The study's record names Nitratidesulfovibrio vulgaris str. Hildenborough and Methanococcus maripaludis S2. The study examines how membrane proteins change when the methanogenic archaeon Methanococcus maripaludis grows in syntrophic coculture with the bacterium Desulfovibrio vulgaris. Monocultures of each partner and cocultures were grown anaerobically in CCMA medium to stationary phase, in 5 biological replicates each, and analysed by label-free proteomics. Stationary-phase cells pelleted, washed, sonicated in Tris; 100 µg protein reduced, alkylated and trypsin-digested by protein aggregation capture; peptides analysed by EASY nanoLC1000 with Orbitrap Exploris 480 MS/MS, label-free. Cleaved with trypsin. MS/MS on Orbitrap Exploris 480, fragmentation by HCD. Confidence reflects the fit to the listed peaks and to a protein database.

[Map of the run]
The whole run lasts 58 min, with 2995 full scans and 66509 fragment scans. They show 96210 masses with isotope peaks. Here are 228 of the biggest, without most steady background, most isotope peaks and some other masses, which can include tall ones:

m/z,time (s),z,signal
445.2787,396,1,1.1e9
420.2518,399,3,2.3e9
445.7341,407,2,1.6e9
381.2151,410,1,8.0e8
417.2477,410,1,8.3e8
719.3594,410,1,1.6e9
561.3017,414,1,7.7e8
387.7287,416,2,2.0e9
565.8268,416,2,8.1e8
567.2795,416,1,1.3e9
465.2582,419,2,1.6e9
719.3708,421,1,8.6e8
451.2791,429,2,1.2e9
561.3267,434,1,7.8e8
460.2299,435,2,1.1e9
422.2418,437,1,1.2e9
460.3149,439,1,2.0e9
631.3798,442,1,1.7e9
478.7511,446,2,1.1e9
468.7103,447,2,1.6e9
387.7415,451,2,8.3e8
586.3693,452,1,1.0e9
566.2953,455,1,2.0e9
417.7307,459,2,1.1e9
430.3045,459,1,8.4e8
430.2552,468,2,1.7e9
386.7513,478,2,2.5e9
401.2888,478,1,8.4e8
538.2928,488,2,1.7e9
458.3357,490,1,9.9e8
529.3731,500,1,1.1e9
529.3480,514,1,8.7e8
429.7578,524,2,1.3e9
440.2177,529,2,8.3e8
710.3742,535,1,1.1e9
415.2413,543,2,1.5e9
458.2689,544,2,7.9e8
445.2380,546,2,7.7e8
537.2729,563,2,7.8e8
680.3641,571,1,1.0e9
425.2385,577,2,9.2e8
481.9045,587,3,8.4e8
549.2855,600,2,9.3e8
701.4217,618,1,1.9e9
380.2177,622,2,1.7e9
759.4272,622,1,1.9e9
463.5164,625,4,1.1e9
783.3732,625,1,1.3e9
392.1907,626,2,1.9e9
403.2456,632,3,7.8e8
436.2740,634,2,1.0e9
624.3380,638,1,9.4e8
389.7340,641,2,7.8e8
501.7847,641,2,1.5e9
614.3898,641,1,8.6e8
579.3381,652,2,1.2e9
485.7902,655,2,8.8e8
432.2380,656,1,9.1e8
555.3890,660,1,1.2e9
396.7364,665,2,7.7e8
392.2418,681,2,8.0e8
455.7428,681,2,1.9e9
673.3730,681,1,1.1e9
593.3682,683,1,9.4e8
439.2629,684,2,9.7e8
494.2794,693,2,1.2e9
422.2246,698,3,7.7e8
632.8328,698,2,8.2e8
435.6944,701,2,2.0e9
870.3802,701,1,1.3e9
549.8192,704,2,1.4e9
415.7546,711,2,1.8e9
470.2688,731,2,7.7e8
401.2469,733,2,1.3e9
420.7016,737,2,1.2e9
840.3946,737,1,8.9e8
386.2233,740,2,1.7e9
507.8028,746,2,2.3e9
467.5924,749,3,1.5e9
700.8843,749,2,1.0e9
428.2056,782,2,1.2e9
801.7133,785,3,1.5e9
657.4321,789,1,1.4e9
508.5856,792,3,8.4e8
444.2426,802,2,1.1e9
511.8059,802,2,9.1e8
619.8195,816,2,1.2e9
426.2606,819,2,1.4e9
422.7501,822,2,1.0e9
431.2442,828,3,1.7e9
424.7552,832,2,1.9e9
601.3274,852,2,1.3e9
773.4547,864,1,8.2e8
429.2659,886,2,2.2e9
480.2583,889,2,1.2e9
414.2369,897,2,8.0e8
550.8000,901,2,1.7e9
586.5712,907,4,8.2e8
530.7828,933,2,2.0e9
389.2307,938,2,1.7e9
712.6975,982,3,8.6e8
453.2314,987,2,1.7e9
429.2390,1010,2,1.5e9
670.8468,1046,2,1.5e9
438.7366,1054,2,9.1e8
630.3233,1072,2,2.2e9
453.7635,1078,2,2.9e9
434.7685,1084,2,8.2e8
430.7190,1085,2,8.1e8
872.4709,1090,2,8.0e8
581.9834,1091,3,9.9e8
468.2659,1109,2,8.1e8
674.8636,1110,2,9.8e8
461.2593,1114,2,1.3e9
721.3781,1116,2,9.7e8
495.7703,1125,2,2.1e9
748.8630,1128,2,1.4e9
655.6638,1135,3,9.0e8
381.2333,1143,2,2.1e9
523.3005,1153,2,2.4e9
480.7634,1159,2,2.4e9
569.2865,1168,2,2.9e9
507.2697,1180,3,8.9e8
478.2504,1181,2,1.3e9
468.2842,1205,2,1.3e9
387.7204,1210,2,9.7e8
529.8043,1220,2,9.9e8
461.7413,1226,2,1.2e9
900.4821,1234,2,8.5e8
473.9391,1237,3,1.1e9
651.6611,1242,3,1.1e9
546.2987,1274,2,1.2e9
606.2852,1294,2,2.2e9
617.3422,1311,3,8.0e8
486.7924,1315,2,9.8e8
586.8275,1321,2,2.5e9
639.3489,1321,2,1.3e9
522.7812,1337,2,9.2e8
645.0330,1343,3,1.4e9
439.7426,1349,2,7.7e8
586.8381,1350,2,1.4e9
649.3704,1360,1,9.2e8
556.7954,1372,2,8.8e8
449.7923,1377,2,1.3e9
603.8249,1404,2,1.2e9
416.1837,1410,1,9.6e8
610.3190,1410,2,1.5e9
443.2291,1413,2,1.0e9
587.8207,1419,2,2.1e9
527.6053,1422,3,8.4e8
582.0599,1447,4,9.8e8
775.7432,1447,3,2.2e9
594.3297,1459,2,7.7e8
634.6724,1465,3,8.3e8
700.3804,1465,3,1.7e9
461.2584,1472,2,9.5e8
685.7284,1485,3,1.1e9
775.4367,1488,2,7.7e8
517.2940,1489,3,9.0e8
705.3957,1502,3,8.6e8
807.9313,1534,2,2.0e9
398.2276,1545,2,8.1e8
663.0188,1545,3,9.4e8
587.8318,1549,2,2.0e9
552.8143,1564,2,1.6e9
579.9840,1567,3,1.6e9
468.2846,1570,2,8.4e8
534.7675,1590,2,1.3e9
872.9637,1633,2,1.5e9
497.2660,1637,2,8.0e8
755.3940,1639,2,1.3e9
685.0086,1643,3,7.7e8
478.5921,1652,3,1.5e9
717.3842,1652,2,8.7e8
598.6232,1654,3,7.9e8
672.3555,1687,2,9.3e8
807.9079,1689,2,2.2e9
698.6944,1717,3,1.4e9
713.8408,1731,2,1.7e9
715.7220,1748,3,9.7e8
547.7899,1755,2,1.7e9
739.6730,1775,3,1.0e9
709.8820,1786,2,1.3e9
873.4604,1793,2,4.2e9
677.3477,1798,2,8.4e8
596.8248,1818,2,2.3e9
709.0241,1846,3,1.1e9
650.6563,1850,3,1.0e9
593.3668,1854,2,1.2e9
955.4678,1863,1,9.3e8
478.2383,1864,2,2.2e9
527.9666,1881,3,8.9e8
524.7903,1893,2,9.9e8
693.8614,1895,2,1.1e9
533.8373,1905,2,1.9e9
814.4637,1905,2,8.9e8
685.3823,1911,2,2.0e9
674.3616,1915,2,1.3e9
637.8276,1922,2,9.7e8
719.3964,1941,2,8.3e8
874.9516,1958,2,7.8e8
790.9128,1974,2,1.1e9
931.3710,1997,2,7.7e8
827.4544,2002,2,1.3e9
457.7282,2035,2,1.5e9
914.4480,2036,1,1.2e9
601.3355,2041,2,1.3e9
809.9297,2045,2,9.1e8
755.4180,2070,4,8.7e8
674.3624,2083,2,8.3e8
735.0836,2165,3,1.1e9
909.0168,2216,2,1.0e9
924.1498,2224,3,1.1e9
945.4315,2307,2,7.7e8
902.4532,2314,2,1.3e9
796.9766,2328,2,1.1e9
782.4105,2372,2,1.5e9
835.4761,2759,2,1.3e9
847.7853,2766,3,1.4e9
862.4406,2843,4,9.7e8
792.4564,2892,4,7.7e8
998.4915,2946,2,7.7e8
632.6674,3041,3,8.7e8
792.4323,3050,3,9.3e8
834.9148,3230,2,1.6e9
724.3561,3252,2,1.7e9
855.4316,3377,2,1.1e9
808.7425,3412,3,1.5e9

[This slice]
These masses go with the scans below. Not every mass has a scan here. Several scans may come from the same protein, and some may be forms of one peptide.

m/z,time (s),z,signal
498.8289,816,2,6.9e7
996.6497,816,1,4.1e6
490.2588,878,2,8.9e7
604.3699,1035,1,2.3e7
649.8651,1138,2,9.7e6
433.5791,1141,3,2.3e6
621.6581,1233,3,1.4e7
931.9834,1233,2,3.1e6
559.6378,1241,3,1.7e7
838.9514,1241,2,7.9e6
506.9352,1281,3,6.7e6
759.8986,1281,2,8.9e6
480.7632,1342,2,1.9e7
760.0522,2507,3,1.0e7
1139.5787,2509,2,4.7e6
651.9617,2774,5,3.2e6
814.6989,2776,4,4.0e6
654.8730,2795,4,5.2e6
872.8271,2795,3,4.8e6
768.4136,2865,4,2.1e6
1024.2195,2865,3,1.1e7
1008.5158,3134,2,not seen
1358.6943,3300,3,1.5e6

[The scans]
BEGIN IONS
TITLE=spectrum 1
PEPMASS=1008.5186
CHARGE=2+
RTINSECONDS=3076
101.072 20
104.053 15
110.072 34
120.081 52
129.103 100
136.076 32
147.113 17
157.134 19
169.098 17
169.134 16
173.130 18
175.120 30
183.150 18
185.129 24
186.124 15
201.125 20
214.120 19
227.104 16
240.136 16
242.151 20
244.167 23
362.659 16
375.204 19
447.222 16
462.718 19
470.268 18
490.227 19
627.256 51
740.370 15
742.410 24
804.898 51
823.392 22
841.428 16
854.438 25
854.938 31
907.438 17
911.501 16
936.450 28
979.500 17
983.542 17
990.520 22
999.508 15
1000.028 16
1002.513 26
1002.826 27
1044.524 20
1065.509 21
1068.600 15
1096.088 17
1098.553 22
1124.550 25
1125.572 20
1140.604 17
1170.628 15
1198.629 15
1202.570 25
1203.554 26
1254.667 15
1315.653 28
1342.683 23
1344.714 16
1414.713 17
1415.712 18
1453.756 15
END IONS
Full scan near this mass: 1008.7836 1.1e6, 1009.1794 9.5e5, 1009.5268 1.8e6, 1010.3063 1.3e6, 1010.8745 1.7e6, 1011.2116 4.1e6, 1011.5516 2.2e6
Annotation: -
Likeliest peptide: unidentified

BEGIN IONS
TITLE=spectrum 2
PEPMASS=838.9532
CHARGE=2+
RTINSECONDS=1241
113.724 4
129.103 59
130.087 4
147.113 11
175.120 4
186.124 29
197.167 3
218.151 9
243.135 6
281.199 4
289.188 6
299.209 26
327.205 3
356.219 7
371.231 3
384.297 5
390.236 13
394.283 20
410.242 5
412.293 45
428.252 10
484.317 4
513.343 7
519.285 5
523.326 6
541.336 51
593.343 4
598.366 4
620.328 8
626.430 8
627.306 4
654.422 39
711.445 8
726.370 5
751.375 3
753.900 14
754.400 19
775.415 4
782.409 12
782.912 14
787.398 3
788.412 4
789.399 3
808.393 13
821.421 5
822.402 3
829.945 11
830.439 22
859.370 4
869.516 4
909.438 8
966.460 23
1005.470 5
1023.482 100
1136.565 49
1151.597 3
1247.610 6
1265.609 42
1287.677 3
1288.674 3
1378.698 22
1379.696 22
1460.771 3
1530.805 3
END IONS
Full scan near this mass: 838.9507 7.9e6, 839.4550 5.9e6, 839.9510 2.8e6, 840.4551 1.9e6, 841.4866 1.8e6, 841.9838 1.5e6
Annotation: y1 (147.11); y2 (218.15); y3 (289.19); y4 (390.24); y5 (519.29); y6 (620.33); y7 (751.38); y8 (808.39); y9 (909.44); y10 (966.46); y11 (1023.48); y12 (1136.57); y13 (1265.61); y14 (1378.70); y15++ (753.90); y16++ (782.41); b3 (299.21); b4 (412.29); b5 (541.34); b6 (654.42); b7 (711.45); b9 (869.52); b13 (1287.68); y1-H2O (129.10); y1-NH3 (130.09); y11-H2O (1005.47); y13-H2O (1247.61); b3-H2O (281.20); b4-H2O (394.28); b5-H2O (523.33); a4 (384.30); a5 (513.34); a6 (626.43); prec-H2O++ (829.95); prec-NH3++ (830.44); internal-GK (186.12); internal-LE (243.14); internal-LEI (356.22); internal-KLE (371.23); internal-GKLE (428.25); internal-KLEI (484.32); y15++ 13C (754.40); y16++ 13C (782.91); b13 13C (1288.67); y14 13C (1379.70)
Likeliest peptide: IGKLEIGGTGMTETAAK (near certain)
Protein: NAD(P)H: rubredoxin oxidoreductase (NPOR) (MMP1259, Q6LXT8, Methanococcus maripaludis)

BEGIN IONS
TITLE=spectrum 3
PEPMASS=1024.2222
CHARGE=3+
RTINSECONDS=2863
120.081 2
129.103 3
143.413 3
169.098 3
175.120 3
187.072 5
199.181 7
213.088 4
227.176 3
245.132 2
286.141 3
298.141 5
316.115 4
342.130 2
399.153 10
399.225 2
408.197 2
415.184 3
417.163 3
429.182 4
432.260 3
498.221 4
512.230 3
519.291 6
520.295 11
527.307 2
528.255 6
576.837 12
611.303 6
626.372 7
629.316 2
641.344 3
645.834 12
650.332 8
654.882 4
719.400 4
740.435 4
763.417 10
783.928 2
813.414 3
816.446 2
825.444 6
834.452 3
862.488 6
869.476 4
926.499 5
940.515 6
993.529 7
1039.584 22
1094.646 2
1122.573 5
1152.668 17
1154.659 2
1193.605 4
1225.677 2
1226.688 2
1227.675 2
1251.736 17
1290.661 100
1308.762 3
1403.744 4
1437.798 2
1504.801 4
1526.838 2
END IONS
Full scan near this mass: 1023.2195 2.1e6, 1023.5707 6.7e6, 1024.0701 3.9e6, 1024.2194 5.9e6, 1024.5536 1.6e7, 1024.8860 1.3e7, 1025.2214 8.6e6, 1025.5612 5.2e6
Annotation: y1 (175.12); y4 (432.26); y5 (519.29); y6 (650.33); y7 (763.42); y8 (862.49); y9 (993.53); y10 (1122.57); y11 (1193.61); y12 (1290.66); y12++ (645.83); y13 (1403.74); y14 (1504.80); b2 (227.18); b7 (740.44); b8 (869.48); b9 (940.52); b10 (1039.58); b10++ (520.30); b11 (1152.67); b11++ (576.84); b12 (1251.74); b12++ (626.37); b13 (1308.76); b13++ (654.88); b14 (1437.80); b14++ (719.40); b15++ (783.93); b16++ (834.45); b16-H2O++ (825.44); a2 (199.18); internal-PA (169.10); internal-GE (187.07); internal-IM (245.13); internal-VGE (286.14); internal-PAE (298.14); internal-GEE (316.12); internal-VEAV (399.23); internal-VGEE (415.18); internal-GEET (417.16); internal-PAEM (429.18); internal-PAEMV (528.26)
Likeliest peptide: IIGNDKVEAVLVGEETIPAEMVIMSTGVR (near certain)
Protein: NAD(P)H: rubredoxin oxidoreductase (NPOR) (MMP1259, Q6LXT8, Methanococcus maripaludis)

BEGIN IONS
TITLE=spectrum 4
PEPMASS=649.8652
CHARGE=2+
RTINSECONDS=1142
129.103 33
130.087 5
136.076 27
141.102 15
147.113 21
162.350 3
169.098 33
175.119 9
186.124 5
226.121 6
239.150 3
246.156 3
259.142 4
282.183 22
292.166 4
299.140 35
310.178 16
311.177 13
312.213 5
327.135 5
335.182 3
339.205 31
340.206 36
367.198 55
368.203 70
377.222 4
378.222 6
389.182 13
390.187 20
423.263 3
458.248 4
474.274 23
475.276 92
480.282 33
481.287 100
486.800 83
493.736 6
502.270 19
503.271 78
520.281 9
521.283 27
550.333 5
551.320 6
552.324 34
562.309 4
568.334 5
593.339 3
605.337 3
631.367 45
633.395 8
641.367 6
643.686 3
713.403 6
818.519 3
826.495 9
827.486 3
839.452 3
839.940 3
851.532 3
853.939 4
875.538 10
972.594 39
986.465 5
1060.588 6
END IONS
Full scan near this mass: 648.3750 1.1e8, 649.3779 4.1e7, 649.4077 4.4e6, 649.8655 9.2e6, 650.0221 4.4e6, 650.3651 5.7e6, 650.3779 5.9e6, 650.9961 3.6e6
Annotation: y1 (147.11); y3 (423.26); y5 (633.40); y7 (818.52); y8 (875.54); y9 (972.59); y9++ (486.80); y10++ (568.33); b2 (327.14); y1-H2O (129.10); y1-NH3 (130.09); a2 (299.14); imm(Y) (136.08)
Likeliest peptide: YYPGGKPIYIK (very likely); else YYPGGKPIIYK (long shot)
Protein: NAD(P)H: rubredoxin oxidoreductase (NPOR) (MMP1259, Q6LXT8, Methanococcus maripaludis)

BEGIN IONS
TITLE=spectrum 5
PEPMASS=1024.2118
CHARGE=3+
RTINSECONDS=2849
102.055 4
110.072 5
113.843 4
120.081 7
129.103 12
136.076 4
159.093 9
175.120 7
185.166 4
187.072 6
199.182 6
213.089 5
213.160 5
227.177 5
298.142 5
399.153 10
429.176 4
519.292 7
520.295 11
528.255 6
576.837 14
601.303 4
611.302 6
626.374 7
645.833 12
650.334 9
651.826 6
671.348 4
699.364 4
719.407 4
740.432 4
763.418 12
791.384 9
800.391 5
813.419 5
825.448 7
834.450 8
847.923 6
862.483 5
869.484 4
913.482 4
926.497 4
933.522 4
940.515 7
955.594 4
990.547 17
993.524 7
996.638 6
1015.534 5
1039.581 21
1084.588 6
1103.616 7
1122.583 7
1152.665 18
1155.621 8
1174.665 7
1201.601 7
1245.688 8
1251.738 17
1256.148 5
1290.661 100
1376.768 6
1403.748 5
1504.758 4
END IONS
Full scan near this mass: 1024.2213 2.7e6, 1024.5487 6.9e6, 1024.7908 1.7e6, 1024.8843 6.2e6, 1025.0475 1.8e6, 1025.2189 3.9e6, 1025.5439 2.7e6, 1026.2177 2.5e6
Same precursor as scan 3 and at about the same time. Shared peaks include that scan's y6, y7, y8, y9, y10, y12, y12++ and y13.
Annotation: y1 (175.12); y5 (519.29); y6 (650.33); y7 (763.42); y8 (862.48); y9 (993.52); y10 (1122.58); y12 (1290.66); y12++ (645.83); y13 (1403.75); b2 (227.18); b7 (740.43); b8 (869.48); b9 (940.52); b10 (1039.58); b10++ (520.30); b11 (1152.67); b11++ (576.84); b12 (1251.74); b12++ (626.37); b14++ (719.41); b16++ (834.45); b16-H2O++ (825.45); a2 (199.18); internal-VL-CO (185.17); internal-GE (187.07); internal-VL (213.16); internal-PAE (298.14); internal-PAEMV (528.26); imm(E) (102.06)
Likeliest peptide: IIGNDKVEAVLVGEETIPAEMVIMSTGVR (near certain)
Protein: NAD(P)H: rubredoxin oxidoreductase (NPOR) (MMP1259, Q6LXT8, Methanococcus maripaludis)

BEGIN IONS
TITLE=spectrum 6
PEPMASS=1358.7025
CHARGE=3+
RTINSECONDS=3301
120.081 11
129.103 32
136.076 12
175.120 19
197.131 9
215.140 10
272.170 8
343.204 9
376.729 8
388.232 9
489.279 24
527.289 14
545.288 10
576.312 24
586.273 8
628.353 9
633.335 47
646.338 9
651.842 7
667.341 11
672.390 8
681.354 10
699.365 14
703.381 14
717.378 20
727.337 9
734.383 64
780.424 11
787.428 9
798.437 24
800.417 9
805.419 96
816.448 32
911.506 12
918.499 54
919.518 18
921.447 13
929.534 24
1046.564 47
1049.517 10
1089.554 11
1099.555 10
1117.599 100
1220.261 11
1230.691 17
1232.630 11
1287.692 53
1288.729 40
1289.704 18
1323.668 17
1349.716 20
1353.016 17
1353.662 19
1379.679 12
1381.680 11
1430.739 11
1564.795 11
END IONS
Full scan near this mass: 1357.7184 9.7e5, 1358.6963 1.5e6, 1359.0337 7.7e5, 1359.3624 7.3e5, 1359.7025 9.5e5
Annotation: -
Likeliest peptide: no confident match

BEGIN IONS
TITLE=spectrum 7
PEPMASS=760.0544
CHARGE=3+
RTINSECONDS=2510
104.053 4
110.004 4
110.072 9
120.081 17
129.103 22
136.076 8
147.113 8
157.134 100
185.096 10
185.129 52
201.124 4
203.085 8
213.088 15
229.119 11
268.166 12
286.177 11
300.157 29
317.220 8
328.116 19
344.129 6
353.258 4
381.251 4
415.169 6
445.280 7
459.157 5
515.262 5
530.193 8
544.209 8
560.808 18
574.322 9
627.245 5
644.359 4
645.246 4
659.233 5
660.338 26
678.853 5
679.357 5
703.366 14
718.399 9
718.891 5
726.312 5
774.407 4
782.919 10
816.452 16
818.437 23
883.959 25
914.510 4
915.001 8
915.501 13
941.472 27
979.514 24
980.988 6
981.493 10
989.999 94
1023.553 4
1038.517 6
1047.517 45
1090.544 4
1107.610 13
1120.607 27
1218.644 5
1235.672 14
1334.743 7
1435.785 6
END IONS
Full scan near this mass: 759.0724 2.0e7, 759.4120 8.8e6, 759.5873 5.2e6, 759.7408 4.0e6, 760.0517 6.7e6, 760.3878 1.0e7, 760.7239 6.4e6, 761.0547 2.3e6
Annotation: y1 (147.11); y3 (317.22); y4 (445.28); y5 (574.32); y6 (703.37); y7 (816.45); y8 (979.51); y9 (1107.61); y10 (1235.67); y11 (1334.74); y12 (1435.79); y12++ (718.40); y13++ (782.92); y14++ (818.44); y15++ (883.96); y16++ (941.47); y17++ (990.00); y17+++ (660.34); y18++ (1047.52); b2 (185.13); b3 (300.16); y1-H2O (129.10); y10-NH3 (1218.64); y13-NH3++ (774.41); y17-H2O++ (980.99); y17-NH3++ (981.49); a2 (157.13); internal-TV (201.12); internal-MA (203.09); internal-DP (213.09); internal-LD (229.12); internal-DPD (328.12); internal-PDM (344.13); internal-PDMA (415.17); internal-DPDM (459.16); internal-PDMAE (544.21); imm(M) (104.05); imm(Y) (136.08)
Likeliest peptide: ALDPDMAETVQKYLEEQGIK (near certain)
Protein: NAD(P)H: rubredoxin oxidoreductase (NPOR) (MMP1259, Q6LXT8, Methanococcus maripaludis)

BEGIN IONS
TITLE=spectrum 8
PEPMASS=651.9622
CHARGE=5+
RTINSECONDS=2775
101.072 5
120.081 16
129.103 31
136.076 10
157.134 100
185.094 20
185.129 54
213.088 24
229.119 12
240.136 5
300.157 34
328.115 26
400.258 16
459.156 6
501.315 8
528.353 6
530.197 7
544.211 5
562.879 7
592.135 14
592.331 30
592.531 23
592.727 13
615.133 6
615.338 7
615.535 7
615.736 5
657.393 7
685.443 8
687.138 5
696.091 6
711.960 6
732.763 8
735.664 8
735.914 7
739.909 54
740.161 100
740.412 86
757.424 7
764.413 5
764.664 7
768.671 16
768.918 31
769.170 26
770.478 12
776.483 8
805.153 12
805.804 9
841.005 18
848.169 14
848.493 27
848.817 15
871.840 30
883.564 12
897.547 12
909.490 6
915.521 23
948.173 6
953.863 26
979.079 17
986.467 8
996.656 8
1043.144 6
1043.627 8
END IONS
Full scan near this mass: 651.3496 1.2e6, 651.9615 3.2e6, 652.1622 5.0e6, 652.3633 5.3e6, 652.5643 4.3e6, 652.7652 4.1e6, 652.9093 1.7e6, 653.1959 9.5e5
Annotation: y4 (400.26); y5 (528.35); y6 (657.39); y7 (770.48); y8 (883.56); y9 (996.66); y10++ (562.88); y13++ (711.96); y14++ (776.48); y15++ (841.01); y16++ (897.55); y17++ (979.08); y21+++ (805.15); y22+++ (848.17); y23+++ (871.84); y24+++ (915.52); y25+++ (953.86); y26^5 (592.14); y27^5 (615.13); b2 (185.13); b3 (300.16); y1-H2O (129.10); a2 (157.13); internal-DPD (328.12); internal-DPDM (459.16); internal-PDMAE (544.21); imm(Q) (101.07); imm(Y) (136.08); y26^5 13C (592.33); y26^5 13C2 (592.53); y26^5 13C3 (592.73); y27^5 13C (615.34); y27^5 13C2 (615.54); y27^5 13C3 (615.74)
Likeliest peptide: ALDPDMAETVQKYLEEQGIKIILEKPVGK (near certain)
Protein: NAD(P)H: rubredoxin oxidoreductase (NPOR) (MMP1259, Q6LXT8, Methanococcus maripaludis)

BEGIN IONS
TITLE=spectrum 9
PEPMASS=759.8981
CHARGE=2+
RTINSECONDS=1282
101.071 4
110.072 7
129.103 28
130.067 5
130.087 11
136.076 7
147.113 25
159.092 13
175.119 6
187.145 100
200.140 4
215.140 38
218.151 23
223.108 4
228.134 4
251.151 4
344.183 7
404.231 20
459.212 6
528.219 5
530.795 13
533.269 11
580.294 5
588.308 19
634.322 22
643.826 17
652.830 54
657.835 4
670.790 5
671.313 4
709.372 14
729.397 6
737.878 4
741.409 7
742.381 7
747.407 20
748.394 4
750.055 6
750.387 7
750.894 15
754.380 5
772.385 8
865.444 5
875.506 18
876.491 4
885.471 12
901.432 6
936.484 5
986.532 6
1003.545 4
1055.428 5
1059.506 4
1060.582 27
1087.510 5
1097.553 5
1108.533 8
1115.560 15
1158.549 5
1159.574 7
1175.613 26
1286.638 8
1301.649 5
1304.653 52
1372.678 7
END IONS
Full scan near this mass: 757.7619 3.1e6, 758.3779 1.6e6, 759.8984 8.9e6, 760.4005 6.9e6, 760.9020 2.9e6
Annotation: y1 (147.11); y2 (218.15); y3 (404.23); y4 (533.27); y5 (634.32); y6 (747.41); y7 (875.51); y9 (1060.58); y9++ (530.80); y10 (1175.61); y10++ (588.31); y11 (1304.65); y11++ (652.83); y12++ (709.37); b2 (215.14); b3 (344.18); b4 (459.21); b7 (772.39); b8 (885.47); b10 (1115.56); b11 (1301.65); b12 (1372.68); y1-H2O (129.10); y1-NH3 (130.09); y2-H2O (200.14); y6-H2O (729.40); y11-H2O (1286.64); y11-H2O++ (643.83); b7-H2O (754.38); b10-H2O (1097.55); a2 (187.15); prec-H2O++ (750.89); imm(Q) (101.07); imm(W) (159.09)
Likeliest peptide: TIEDGQKITEWAK (near certain)
Protein: NAD(P)H: rubredoxin oxidoreductase (NPOR) (MMP1259, Q6LXT8, Methanococcus maripaludis)

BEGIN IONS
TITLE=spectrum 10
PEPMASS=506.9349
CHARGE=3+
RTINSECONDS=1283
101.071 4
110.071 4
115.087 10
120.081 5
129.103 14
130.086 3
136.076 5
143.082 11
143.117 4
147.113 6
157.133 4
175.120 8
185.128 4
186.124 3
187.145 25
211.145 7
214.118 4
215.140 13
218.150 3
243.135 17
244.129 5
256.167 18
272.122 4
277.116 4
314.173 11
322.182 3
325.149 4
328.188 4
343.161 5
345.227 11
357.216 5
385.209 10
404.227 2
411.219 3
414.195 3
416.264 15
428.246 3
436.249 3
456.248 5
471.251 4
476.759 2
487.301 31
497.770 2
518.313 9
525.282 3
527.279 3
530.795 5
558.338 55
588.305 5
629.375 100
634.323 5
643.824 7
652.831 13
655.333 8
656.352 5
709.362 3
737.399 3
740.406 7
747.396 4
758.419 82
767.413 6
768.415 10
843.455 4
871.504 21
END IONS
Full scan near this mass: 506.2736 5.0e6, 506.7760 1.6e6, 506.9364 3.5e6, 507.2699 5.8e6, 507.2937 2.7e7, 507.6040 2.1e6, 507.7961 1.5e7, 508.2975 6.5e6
Same neutral mass as scan 9, in a different charge state and at about the same time. Recurring here: scan 9's y2, y3, y5, y6, y9++, y10++, y11++ and y12++.
Annotation: y1 (147.11); y2 (218.15); y3 (404.23); y5 (634.32); y6 (747.40); y9++ (530.80); y10++ (588.31); y11++ (652.83); y12++ (709.36); b2 (215.14); y1-H2O (129.10); y1-NH3 (130.09); y11-H2O++ (643.82); a2 (187.15); imm(Q) (101.07)
Likeliest peptide: TIEDGQKITEWAK (very likely)
Protein: NAD(P)H: rubredoxin oxidoreductase (NPOR) (MMP1259, Q6LXT8, Methanococcus maripaludis)
Likely interfering peptide: AALEAAAAGLR [z=2] - b2 (143.08); y1 (175.12); b3 (256.17); y3 (345.23); b4 (385.21); y4 (416.26); b5 (456.25); y5 (487.30); b6 (527.28); y6 (558.34); y7 (629.38); y8 (758.42); y9 (871.50)

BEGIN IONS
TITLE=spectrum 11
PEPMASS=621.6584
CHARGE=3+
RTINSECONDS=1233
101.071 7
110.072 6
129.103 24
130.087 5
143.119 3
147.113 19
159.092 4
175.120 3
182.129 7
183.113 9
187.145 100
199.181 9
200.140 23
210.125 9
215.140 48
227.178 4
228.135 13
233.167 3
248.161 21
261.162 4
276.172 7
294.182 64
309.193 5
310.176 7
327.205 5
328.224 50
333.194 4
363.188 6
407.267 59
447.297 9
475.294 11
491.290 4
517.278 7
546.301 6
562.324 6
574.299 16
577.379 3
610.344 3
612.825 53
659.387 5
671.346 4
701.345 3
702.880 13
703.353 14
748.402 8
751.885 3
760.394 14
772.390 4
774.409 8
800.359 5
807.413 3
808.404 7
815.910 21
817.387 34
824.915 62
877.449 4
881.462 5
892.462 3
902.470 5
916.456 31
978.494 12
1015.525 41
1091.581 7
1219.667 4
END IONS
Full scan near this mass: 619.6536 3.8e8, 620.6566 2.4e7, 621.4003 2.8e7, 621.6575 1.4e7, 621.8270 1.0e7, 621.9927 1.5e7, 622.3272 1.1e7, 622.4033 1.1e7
Relative to scan 10, the neutral mass is about 344.17 Da heavier. Shared peaks include scan 10's b2 and y1. Moved by the same mass, divided by the ion's charge: that scan's y2 to 562.32 (y5 here), y3 to 748.40 (y6 here), y5 to 978.49 (y8 here), y6 to 1091.58 (y9 here), y9++ to 702.88 (y12++ here).
Annotation: y1 (147.11); y2 (248.16); y3 (363.19); y4 (491.29); y5 (562.32); y6 (748.40); y7 (877.45); y8 (978.49); y9 (1091.58); y10 (1219.67); y10++ (610.34); y12++ (702.88); y13++ (760.39); y14++ (824.92); y15++ (881.46); b2 (215.14); b7 (772.39); b14++ (808.40); y1-H2O (129.10); y1-NH3 (130.09); y13-NH3++ (751.89); y14-H2O++ (815.91); a2 (187.15); imm(Q) (101.07); imm(W) (159.09)
Likeliest peptide: TIEDGQKITEWAKDTK (near certain)
Protein: NAD(P)H: rubredoxin oxidoreductase (NPOR) (MMP1259, Q6LXT8, Methanococcus maripaludis)
Likely interfering peptide: QVVVNEGPSWK [z=2] - b2 (228.14); b3 (327.21); y2 (333.19); y4 (517.28); y5 (574.30); y7 (817.39); y8 (916.46); y9 (1015.53)

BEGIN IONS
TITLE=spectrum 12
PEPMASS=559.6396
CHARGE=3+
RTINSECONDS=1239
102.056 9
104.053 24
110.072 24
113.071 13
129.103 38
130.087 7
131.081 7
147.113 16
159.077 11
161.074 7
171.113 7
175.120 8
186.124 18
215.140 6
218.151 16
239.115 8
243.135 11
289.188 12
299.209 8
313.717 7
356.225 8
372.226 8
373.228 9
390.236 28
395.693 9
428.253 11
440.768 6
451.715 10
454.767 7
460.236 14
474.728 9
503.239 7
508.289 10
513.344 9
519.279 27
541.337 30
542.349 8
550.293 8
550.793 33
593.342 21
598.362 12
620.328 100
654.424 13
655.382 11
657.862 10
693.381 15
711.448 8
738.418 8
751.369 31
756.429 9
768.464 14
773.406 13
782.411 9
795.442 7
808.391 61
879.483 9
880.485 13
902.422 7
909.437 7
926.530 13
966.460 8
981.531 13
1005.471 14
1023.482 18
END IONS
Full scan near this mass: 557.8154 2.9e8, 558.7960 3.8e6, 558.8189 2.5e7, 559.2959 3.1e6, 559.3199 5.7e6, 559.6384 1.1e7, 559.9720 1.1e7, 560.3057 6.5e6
Same neutral mass as scan 2, at another charge and at about the same time. Shared peaks include that scan's y5, y6, y7, y8, y9, y10, y11 and y16++.
Annotation: y1 (147.11); y2 (218.15); y3 (289.19); y4 (390.24); y5 (519.28); y6 (620.33); y7 (751.37); y8 (808.39); y9 (909.44); y10 (966.46); y11 (1023.48); y14+++ (460.24); y16++ (782.41); b2 (171.11); b3 (299.21); b5 (541.34); b6 (654.42); b7 (711.45); b7++ (356.23); b8 (768.46); b10 (926.53); y1-H2O (129.10); y1-NH3 (130.09); y4-H2O (372.23); y8-H2O++ (395.69); y10-H2O++ (474.73); y11-H2O (1005.47); y11-H2O++ (503.24); y16-H2O++ (773.41); b10-H2O++ (454.77); a5 (513.34); internal-GT-CO (131.08); internal-GT (159.08); internal-GK (186.12); internal-LE-CO (215.14); internal-LE (243.14); internal-GKLE (428.25); imm(E) (102.06); imm(M) (104.05)
Likeliest peptide: IGKLEIGGTGMTETAAK (near certain)
Protein: NAD(P)H: rubredoxin oxidoreductase (NPOR) (MMP1259, Q6LXT8, Methanococcus maripaludis)

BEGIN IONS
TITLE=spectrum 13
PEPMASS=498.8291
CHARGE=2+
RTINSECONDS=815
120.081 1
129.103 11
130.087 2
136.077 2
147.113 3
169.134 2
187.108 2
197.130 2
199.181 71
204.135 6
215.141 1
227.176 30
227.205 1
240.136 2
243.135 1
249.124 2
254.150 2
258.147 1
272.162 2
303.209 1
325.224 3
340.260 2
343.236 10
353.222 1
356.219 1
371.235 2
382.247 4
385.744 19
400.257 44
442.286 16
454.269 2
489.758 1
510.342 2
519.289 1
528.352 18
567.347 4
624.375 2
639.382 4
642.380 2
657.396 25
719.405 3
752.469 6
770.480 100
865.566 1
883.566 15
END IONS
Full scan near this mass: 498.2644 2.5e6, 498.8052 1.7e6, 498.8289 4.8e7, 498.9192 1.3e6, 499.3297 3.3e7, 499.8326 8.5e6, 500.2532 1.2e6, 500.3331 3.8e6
Relative to scan 8, the neutral mass is about 2259.13 Da lighter. Recurring here: that scan's y4, y5, y6, y7 and y8.
Annotation: y1 (147.11); y2 (204.14); y4 (400.26); y5 (528.35); y6 (657.40); y7 (770.48); y7++ (385.74); y8 (883.57); y8++ (442.29); b2 (227.18); b3 (340.26); y1-H2O (129.10); y1-NH3 (130.09); y2-NH3 (187.11); y4-H2O (382.25); y6-H2O (639.38); y7-H2O (752.47); a2 (199.18); internal-PV-CO (169.13); internal-PV (197.13); internal-LE-CO (215.14); internal-EK-H2O (240.14); internal-LE (243.14); internal-PVG (254.15); internal-EK (258.15); internal-KPV (325.22); internal-ILE (356.22); internal-EKPV (454.27)
Likeliest peptide: IILEKPVGK (near certain)
Protein: NAD(P)H: rubredoxin oxidoreductase (NPOR) (MMP1259, Q6LXT8, Methanococcus maripaludis)

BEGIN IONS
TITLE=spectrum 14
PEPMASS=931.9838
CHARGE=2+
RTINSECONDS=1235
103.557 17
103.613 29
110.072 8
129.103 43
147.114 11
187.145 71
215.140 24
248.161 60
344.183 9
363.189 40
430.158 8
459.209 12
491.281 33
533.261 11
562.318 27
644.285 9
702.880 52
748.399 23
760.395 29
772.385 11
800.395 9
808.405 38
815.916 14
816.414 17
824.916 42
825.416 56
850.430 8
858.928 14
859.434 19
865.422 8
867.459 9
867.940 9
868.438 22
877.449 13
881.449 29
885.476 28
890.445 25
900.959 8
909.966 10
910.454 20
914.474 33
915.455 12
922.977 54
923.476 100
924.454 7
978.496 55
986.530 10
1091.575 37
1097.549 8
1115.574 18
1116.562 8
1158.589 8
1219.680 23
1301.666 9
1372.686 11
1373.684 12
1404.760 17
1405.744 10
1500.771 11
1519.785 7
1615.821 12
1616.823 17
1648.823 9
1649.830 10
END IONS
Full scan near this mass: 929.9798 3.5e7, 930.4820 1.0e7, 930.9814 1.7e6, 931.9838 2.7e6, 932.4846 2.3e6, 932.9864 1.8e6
The same neutral mass as scan 11, in a different charge state and at about the same time. Shared peaks include scan 11's y7, y8, y9, y10, y12++, y13++, y14++ and y15++.
Annotation: y1 (147.11); y2 (248.16); y3 (363.19); y4 (491.28); y5 (562.32); y6 (748.40); y7 (877.45); y8 (978.50); y9 (1091.58); y10 (1219.68); y12 (1404.76); y12++ (702.88); y13 (1519.79); y13++ (760.40); y14 (1648.82); y14++ (824.92); y15++ (881.45); b2 (215.14); b3 (344.18); b4 (459.21); b6 (644.29); b7 (772.39); b8 (885.48); b9 (986.53); b10 (1115.57); b12 (1372.69); b13 (1500.77); b14 (1615.82); b14++ (808.41); b15++ (858.93); y1-H2O (129.10); y7-H2O (859.43); y14-H2O++ (815.92); y14-NH3++ (816.41); b8-H2O (867.46); b8-NH3 (868.44); b10-H2O (1097.55); a2 (187.15); prec-H2O++ (922.98); prec-NH3++ (923.48); internal-EDGQ (430.16); y14++ 13C (825.42); b12 13C (1373.68); b14 13C (1616.82); y14 13C (1649.83)
Likeliest peptide: TIEDGQKITEWAKDTK (near certain)
Protein: NAD(P)H: rubredoxin oxidoreductase (NPOR) (MMP1259, Q6LXT8, Methanococcus maripaludis)

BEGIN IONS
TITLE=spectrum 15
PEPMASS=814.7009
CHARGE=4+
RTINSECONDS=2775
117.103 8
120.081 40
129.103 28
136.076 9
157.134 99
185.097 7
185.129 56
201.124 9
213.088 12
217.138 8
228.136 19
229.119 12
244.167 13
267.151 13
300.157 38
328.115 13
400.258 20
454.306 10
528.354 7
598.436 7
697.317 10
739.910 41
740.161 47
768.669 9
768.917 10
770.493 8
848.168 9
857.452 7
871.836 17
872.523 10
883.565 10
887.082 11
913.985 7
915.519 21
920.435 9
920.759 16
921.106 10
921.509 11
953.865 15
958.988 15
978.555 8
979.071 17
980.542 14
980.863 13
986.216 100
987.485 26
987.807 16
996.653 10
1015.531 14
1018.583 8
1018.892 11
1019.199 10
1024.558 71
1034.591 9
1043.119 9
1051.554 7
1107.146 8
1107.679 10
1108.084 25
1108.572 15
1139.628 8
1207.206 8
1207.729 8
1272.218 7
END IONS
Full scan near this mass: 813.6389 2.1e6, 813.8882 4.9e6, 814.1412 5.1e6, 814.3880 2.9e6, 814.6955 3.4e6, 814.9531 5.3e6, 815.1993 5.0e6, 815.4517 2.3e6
The same neutral mass as scan 8, at another charge and at about the same time. Shared peaks include that scan's y7, y8, y9, y17++, y22+++, y23+++, y24+++ and y25+++.
Annotation: y4 (400.26); y5 (528.35); y7 (770.49); y8 (883.57); y9 (996.65); y17++ (979.07); y18++ (1043.12); y19++ (1107.15); y21++ (1207.21); y22+++ (848.17); y23+++ (871.84); y24+++ (915.52); y25+++ (953.87); y26+++ (986.22); y26++++ (739.91); y27+++ (1024.56); y27++++ (768.67); b2 (185.13); b3 (300.16); y1-H2O (129.10); a2 (157.13); internal-TV (201.12); internal-DP (213.09); internal-VQ (228.14); internal-LD (229.12); internal-DPD (328.12); imm(Y) (136.08); y26++++ 13C (740.16); y27++++ 13C (768.92)
Likeliest peptide: ALDPDMAETVQKYLEEQGIKIILEKPVGK (near certain)
Protein: NAD(P)H: rubredoxin oxidoreductase (NPOR) (MMP1259, Q6LXT8, Methanococcus maripaludis)

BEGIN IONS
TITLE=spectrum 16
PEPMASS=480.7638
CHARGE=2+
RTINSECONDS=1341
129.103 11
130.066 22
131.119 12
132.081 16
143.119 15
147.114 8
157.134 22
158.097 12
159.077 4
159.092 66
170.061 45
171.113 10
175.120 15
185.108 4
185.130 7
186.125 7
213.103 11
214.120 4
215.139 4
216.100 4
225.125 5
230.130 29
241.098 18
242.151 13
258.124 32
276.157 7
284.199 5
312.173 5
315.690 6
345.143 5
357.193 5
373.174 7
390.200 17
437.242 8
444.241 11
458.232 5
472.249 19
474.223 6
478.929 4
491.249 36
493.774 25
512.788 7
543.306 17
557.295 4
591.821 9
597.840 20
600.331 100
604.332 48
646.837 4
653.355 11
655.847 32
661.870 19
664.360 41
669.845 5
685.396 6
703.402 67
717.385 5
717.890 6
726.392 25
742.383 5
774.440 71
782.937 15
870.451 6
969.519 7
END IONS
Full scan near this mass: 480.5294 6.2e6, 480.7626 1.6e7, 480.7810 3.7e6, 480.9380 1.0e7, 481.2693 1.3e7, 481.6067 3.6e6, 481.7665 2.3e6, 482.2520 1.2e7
Annotation: y1 (147.11); y2 (276.16); y3 (390.20); y4 (491.25); y5 (604.33); y6 (703.40); y7 (774.44); b2 (258.12); b3 (357.19); y1-H2O (129.10); y3-NH3 (373.17); y4-NH3 (474.22); y6-H2O (685.40); a2 (230.13); prec-NH3++ (472.25); internal-AVL (284.20); internal-TNE (345.14); imm(W) (159.09)
Likeliest peptide: WAVLTNEK (near certain)
Protein: NAD(P)H: rubredoxin oxidoreductase (NPOR) (MMP1259, Q6LXT8, Methanococcus maripaludis)

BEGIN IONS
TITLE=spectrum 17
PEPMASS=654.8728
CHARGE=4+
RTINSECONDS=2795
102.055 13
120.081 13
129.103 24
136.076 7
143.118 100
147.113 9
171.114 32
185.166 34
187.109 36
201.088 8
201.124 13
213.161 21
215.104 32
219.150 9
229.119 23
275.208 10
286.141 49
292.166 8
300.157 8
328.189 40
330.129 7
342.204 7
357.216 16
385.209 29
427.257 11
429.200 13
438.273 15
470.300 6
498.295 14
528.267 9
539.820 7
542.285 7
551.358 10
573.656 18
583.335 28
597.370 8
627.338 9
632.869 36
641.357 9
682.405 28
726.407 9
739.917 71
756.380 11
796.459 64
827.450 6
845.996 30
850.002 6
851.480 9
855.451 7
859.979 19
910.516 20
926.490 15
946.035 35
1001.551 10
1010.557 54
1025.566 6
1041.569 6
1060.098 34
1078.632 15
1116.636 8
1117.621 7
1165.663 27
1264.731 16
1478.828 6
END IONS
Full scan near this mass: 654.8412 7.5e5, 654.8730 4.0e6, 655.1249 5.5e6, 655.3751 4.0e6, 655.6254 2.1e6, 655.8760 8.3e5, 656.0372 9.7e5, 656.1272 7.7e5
Annotation: y1 (147.11); y2 (275.21); y3 (438.27); y4 (551.36); y9 (1078.63); y9++ (539.82); y10 (1165.66); y10++ (583.34); y11 (1264.73); y11++ (632.87); y12++ (682.41); y13 (1478.83); y13++ (739.92); y14++ (796.46); y15++ (846.00); y16++ (910.52); y17++ (946.04); y18++ (1010.56); y19++ (1060.10); y20++ (1116.64); b2 (171.11); b3 (286.14); b4 (385.21); b5 (498.30); b6 (597.37); b7 (726.41); b9 (926.49); b10 (1025.57); y1-H2O (129.10); y18-H2O++ (1001.55); a2 (143.12); a4 (357.22); a5 (470.30); internal-VI-CO (185.17); internal-VS (187.11); internal-EA (201.09); internal-ID-CO (201.12); internal-VI (213.16); internal-DV (215.10); internal-ID (229.12); internal-YK (292.17); internal-VEA (300.16); internal-IDV (328.19); internal-EAE (330.13); internal-IVE (342.20); internal-DVIV (427.26); internal-VEAE (429.20); imm(E) (102.06); imm(Y) (136.08)
Likeliest peptide: GIDVIVEAEVLDVVSGENKVIYKK (very likely)
Protein: NAD(P)H: rubredoxin oxidoreductase (NPOR) (MMP1259, Q6LXT8, Methanococcus maripaludis)

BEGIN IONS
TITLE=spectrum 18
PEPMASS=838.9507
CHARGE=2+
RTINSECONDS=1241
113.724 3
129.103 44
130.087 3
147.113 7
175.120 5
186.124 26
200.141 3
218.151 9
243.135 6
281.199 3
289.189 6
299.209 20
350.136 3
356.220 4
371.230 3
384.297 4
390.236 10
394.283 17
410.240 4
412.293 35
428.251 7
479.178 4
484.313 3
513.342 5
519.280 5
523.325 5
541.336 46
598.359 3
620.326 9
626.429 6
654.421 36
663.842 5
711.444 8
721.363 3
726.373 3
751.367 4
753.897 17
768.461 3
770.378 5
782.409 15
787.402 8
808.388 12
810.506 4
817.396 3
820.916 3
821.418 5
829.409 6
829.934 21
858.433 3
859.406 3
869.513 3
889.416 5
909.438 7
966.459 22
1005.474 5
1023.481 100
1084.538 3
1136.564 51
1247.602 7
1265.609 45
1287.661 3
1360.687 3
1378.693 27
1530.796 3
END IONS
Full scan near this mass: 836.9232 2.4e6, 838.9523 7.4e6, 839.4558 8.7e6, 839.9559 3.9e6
Same precursor as scan 2 and at about the same time. The peaks in common include that scan's y9, y10, y11, y12, y13, y14, y15++ and y16++.
Annotation: y1 (147.11); y2 (218.15); y3 (289.19); y4 (390.24); y5 (519.28); y6 (620.33); y7 (751.37); y8 (808.39); y9 (909.44); y10 (966.46); y11 (1023.48); y12 (1136.56); y13 (1265.61); y14 (1378.69); y15++ (753.90); y16++ (782.41); b3 (299.21); b4 (412.29); b5 (541.34); b6 (654.42); b7 (711.44); b8 (768.46); b9 (869.51); b13 (1287.66); b16 (1530.80); y1-H2O (129.10); y1-NH3 (130.09); y2-H2O (200.14); y11-H2O (1005.47); y13-H2O (1247.60); y14-H2O (1360.69); b3-H2O (281.20); b4-H2O (394.28); b5-H2O (523.33); a4 (384.30); a5 (513.34); a6 (626.43); internal-GK (186.12); internal-LE (243.14); internal-LEI (356.22); internal-KLE (371.23); internal-GKLE (428.25); internal-KLEI (484.31)
Likeliest peptide: IGKLEIGGTGMTETAAK (near certain)
Protein: NAD(P)H: rubredoxin oxidoreductase (NPOR) (MMP1259, Q6LXT8, Methanococcus maripaludis)

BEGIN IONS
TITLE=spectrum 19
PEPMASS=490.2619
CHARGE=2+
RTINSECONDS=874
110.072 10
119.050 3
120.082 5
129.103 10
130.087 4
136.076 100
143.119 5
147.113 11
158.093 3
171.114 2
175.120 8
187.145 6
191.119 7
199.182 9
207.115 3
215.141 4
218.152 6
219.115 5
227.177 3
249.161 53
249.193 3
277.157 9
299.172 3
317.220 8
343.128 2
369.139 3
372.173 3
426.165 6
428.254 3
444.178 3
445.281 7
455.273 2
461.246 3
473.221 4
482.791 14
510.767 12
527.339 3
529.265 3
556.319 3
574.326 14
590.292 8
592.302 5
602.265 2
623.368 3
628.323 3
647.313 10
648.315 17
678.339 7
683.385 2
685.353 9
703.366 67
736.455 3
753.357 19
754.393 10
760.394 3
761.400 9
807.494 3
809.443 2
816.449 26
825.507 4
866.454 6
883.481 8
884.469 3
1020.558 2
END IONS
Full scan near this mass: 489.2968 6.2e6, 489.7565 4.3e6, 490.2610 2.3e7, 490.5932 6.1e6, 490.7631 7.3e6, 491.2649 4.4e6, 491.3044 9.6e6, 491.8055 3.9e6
Relative to scan 7, this peptide measures about 1298.63 Da lighter. Recurring here: that scan's y1, y3, y4, y5, y6 and y7.
Annotation: y1 (147.11); y3 (317.22); y4 (445.28); y5 (574.33); y6 (703.37); y7 (816.45); b2 (277.16); y1-H2O (129.10); y1-NH3 (130.09); y4-NH3 (428.25); y6-H2O (685.35); a2 (249.16); internal-GI-CO (143.12); internal-GI (171.11); internal-QGI (299.17); internal-EEQG (444.18); imm(Y) (136.08)
Likeliest peptide: YLEEQGIK (near certain)
Protein: NAD(P)H: rubredoxin oxidoreductase (NPOR) (MMP1259, Q6LXT8, Methanococcus maripaludis)
Likely interfering peptide: AFIGESQAR [z=2] - y1 (175.12); b2 (219.12); y4 (461.25); y5 (590.29); y6 (647.31); y7 (760.39)

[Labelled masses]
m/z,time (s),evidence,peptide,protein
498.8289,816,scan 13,IILEKPVGK,NAD(P)H: rubredoxin oxidoreductase (NPOR) (Q6LXT8)
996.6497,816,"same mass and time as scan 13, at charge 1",IILEKPVGK,NAD(P)H: rubredoxin oxidoreductase (NPOR) (Q6LXT8)
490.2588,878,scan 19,YLEEQGIK,NAD(P)H: rubredoxin oxidoreductase (NPOR) (Q6LXT8)
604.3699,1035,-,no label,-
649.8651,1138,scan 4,YYPGGKPIYIK,NAD(P)H: rubredoxin oxidoreductase (NPOR) (Q6LXT8)
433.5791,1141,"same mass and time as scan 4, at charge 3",YYPGGKPIYIK,NAD(P)H: rubredoxin oxidoreductase (NPOR) (Q6LXT8)
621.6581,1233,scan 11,TIEDGQKITEWAKDTK,NAD(P)H: rubredoxin oxidoreductase (NPOR) (Q6LXT8)
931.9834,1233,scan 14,TIEDGQKITEWAKDTK,NAD(P)H: rubredoxin oxidoreductase (NPOR) (Q6LXT8)
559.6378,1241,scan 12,IGKLEIGGTGMTETAAK,NAD(P)H: rubredoxin oxidoreductase (NPOR) (Q6LXT8)
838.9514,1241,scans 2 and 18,IGKLEIGGTGMTETAAK,NAD(P)H: rubredoxin oxidoreductase (NPOR) (Q6LXT8)
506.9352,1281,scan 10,TIEDGQKITEWAK,NAD(P)H: rubredoxin oxidoreductase (NPOR) (Q6LXT8)
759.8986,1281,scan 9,TIEDGQKITEWAK,NAD(P)H: rubredoxin oxidoreductase (NPOR) (Q6LXT8)
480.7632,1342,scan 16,WAVLTNEK,NAD(P)H: rubredoxin oxidoreductase (NPOR) (Q6LXT8)
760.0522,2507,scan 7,ALDPDMAETVQKYLEEQGIK,NAD(P)H: rubredoxin oxidoreductase (NPOR) (Q6LXT8)
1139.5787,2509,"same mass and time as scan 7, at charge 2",ALDPDMAETVQKYLEEQGIK,NAD(P)H: rubredoxin oxidoreductase (NPOR) (Q6LXT8)
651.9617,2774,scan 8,ALDPDMAETVQKYLEEQGIKIILEKPVGK,NAD(P)H: rubredoxin oxidoreductase (NPOR) (Q6LXT8)
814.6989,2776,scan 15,ALDPDMAETVQKYLEEQGIKIILEKPVGK,NAD(P)H: rubredoxin oxidoreductase (NPOR) (Q6LXT8)
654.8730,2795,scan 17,GIDVIVEAEVLDVVSGENKVIYKK,NAD(P)H: rubredoxin oxidoreductase (NPOR) (Q6LXT8)
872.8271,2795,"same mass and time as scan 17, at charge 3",GIDVIVEAEVLDVVSGENKVIYKK,NAD(P)H: rubredoxin oxidoreductase (NPOR) (Q6LXT8)
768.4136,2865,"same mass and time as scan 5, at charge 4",IIGNDKVEAVLVGEETIPAEMVIMSTGVR,NAD(P)H: rubredoxin oxidoreductase (NPOR) (Q6LXT8)
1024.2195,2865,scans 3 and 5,IIGNDKVEAVLVGEETIPAEMVIMSTGVR,NAD(P)H: rubredoxin oxidoreductase (NPOR) (Q6LXT8)
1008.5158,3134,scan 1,no label,-
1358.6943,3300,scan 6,no label,-

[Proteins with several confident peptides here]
- Scans 2, 3, 4, 5, 7, 8, 9, 10, 11, 12, 13, 14, 15, 16, 17, 18 and 19: 11 peptides of NAD(P)H: rubredoxin oxidoreductase (NPOR) (MMP1259, Q6LXT8, Methanococcus maripaludis). These scans cover residues 70-93, 131-146, 184-241, 257-264, 327-343 and 362-372 of its 442 residues.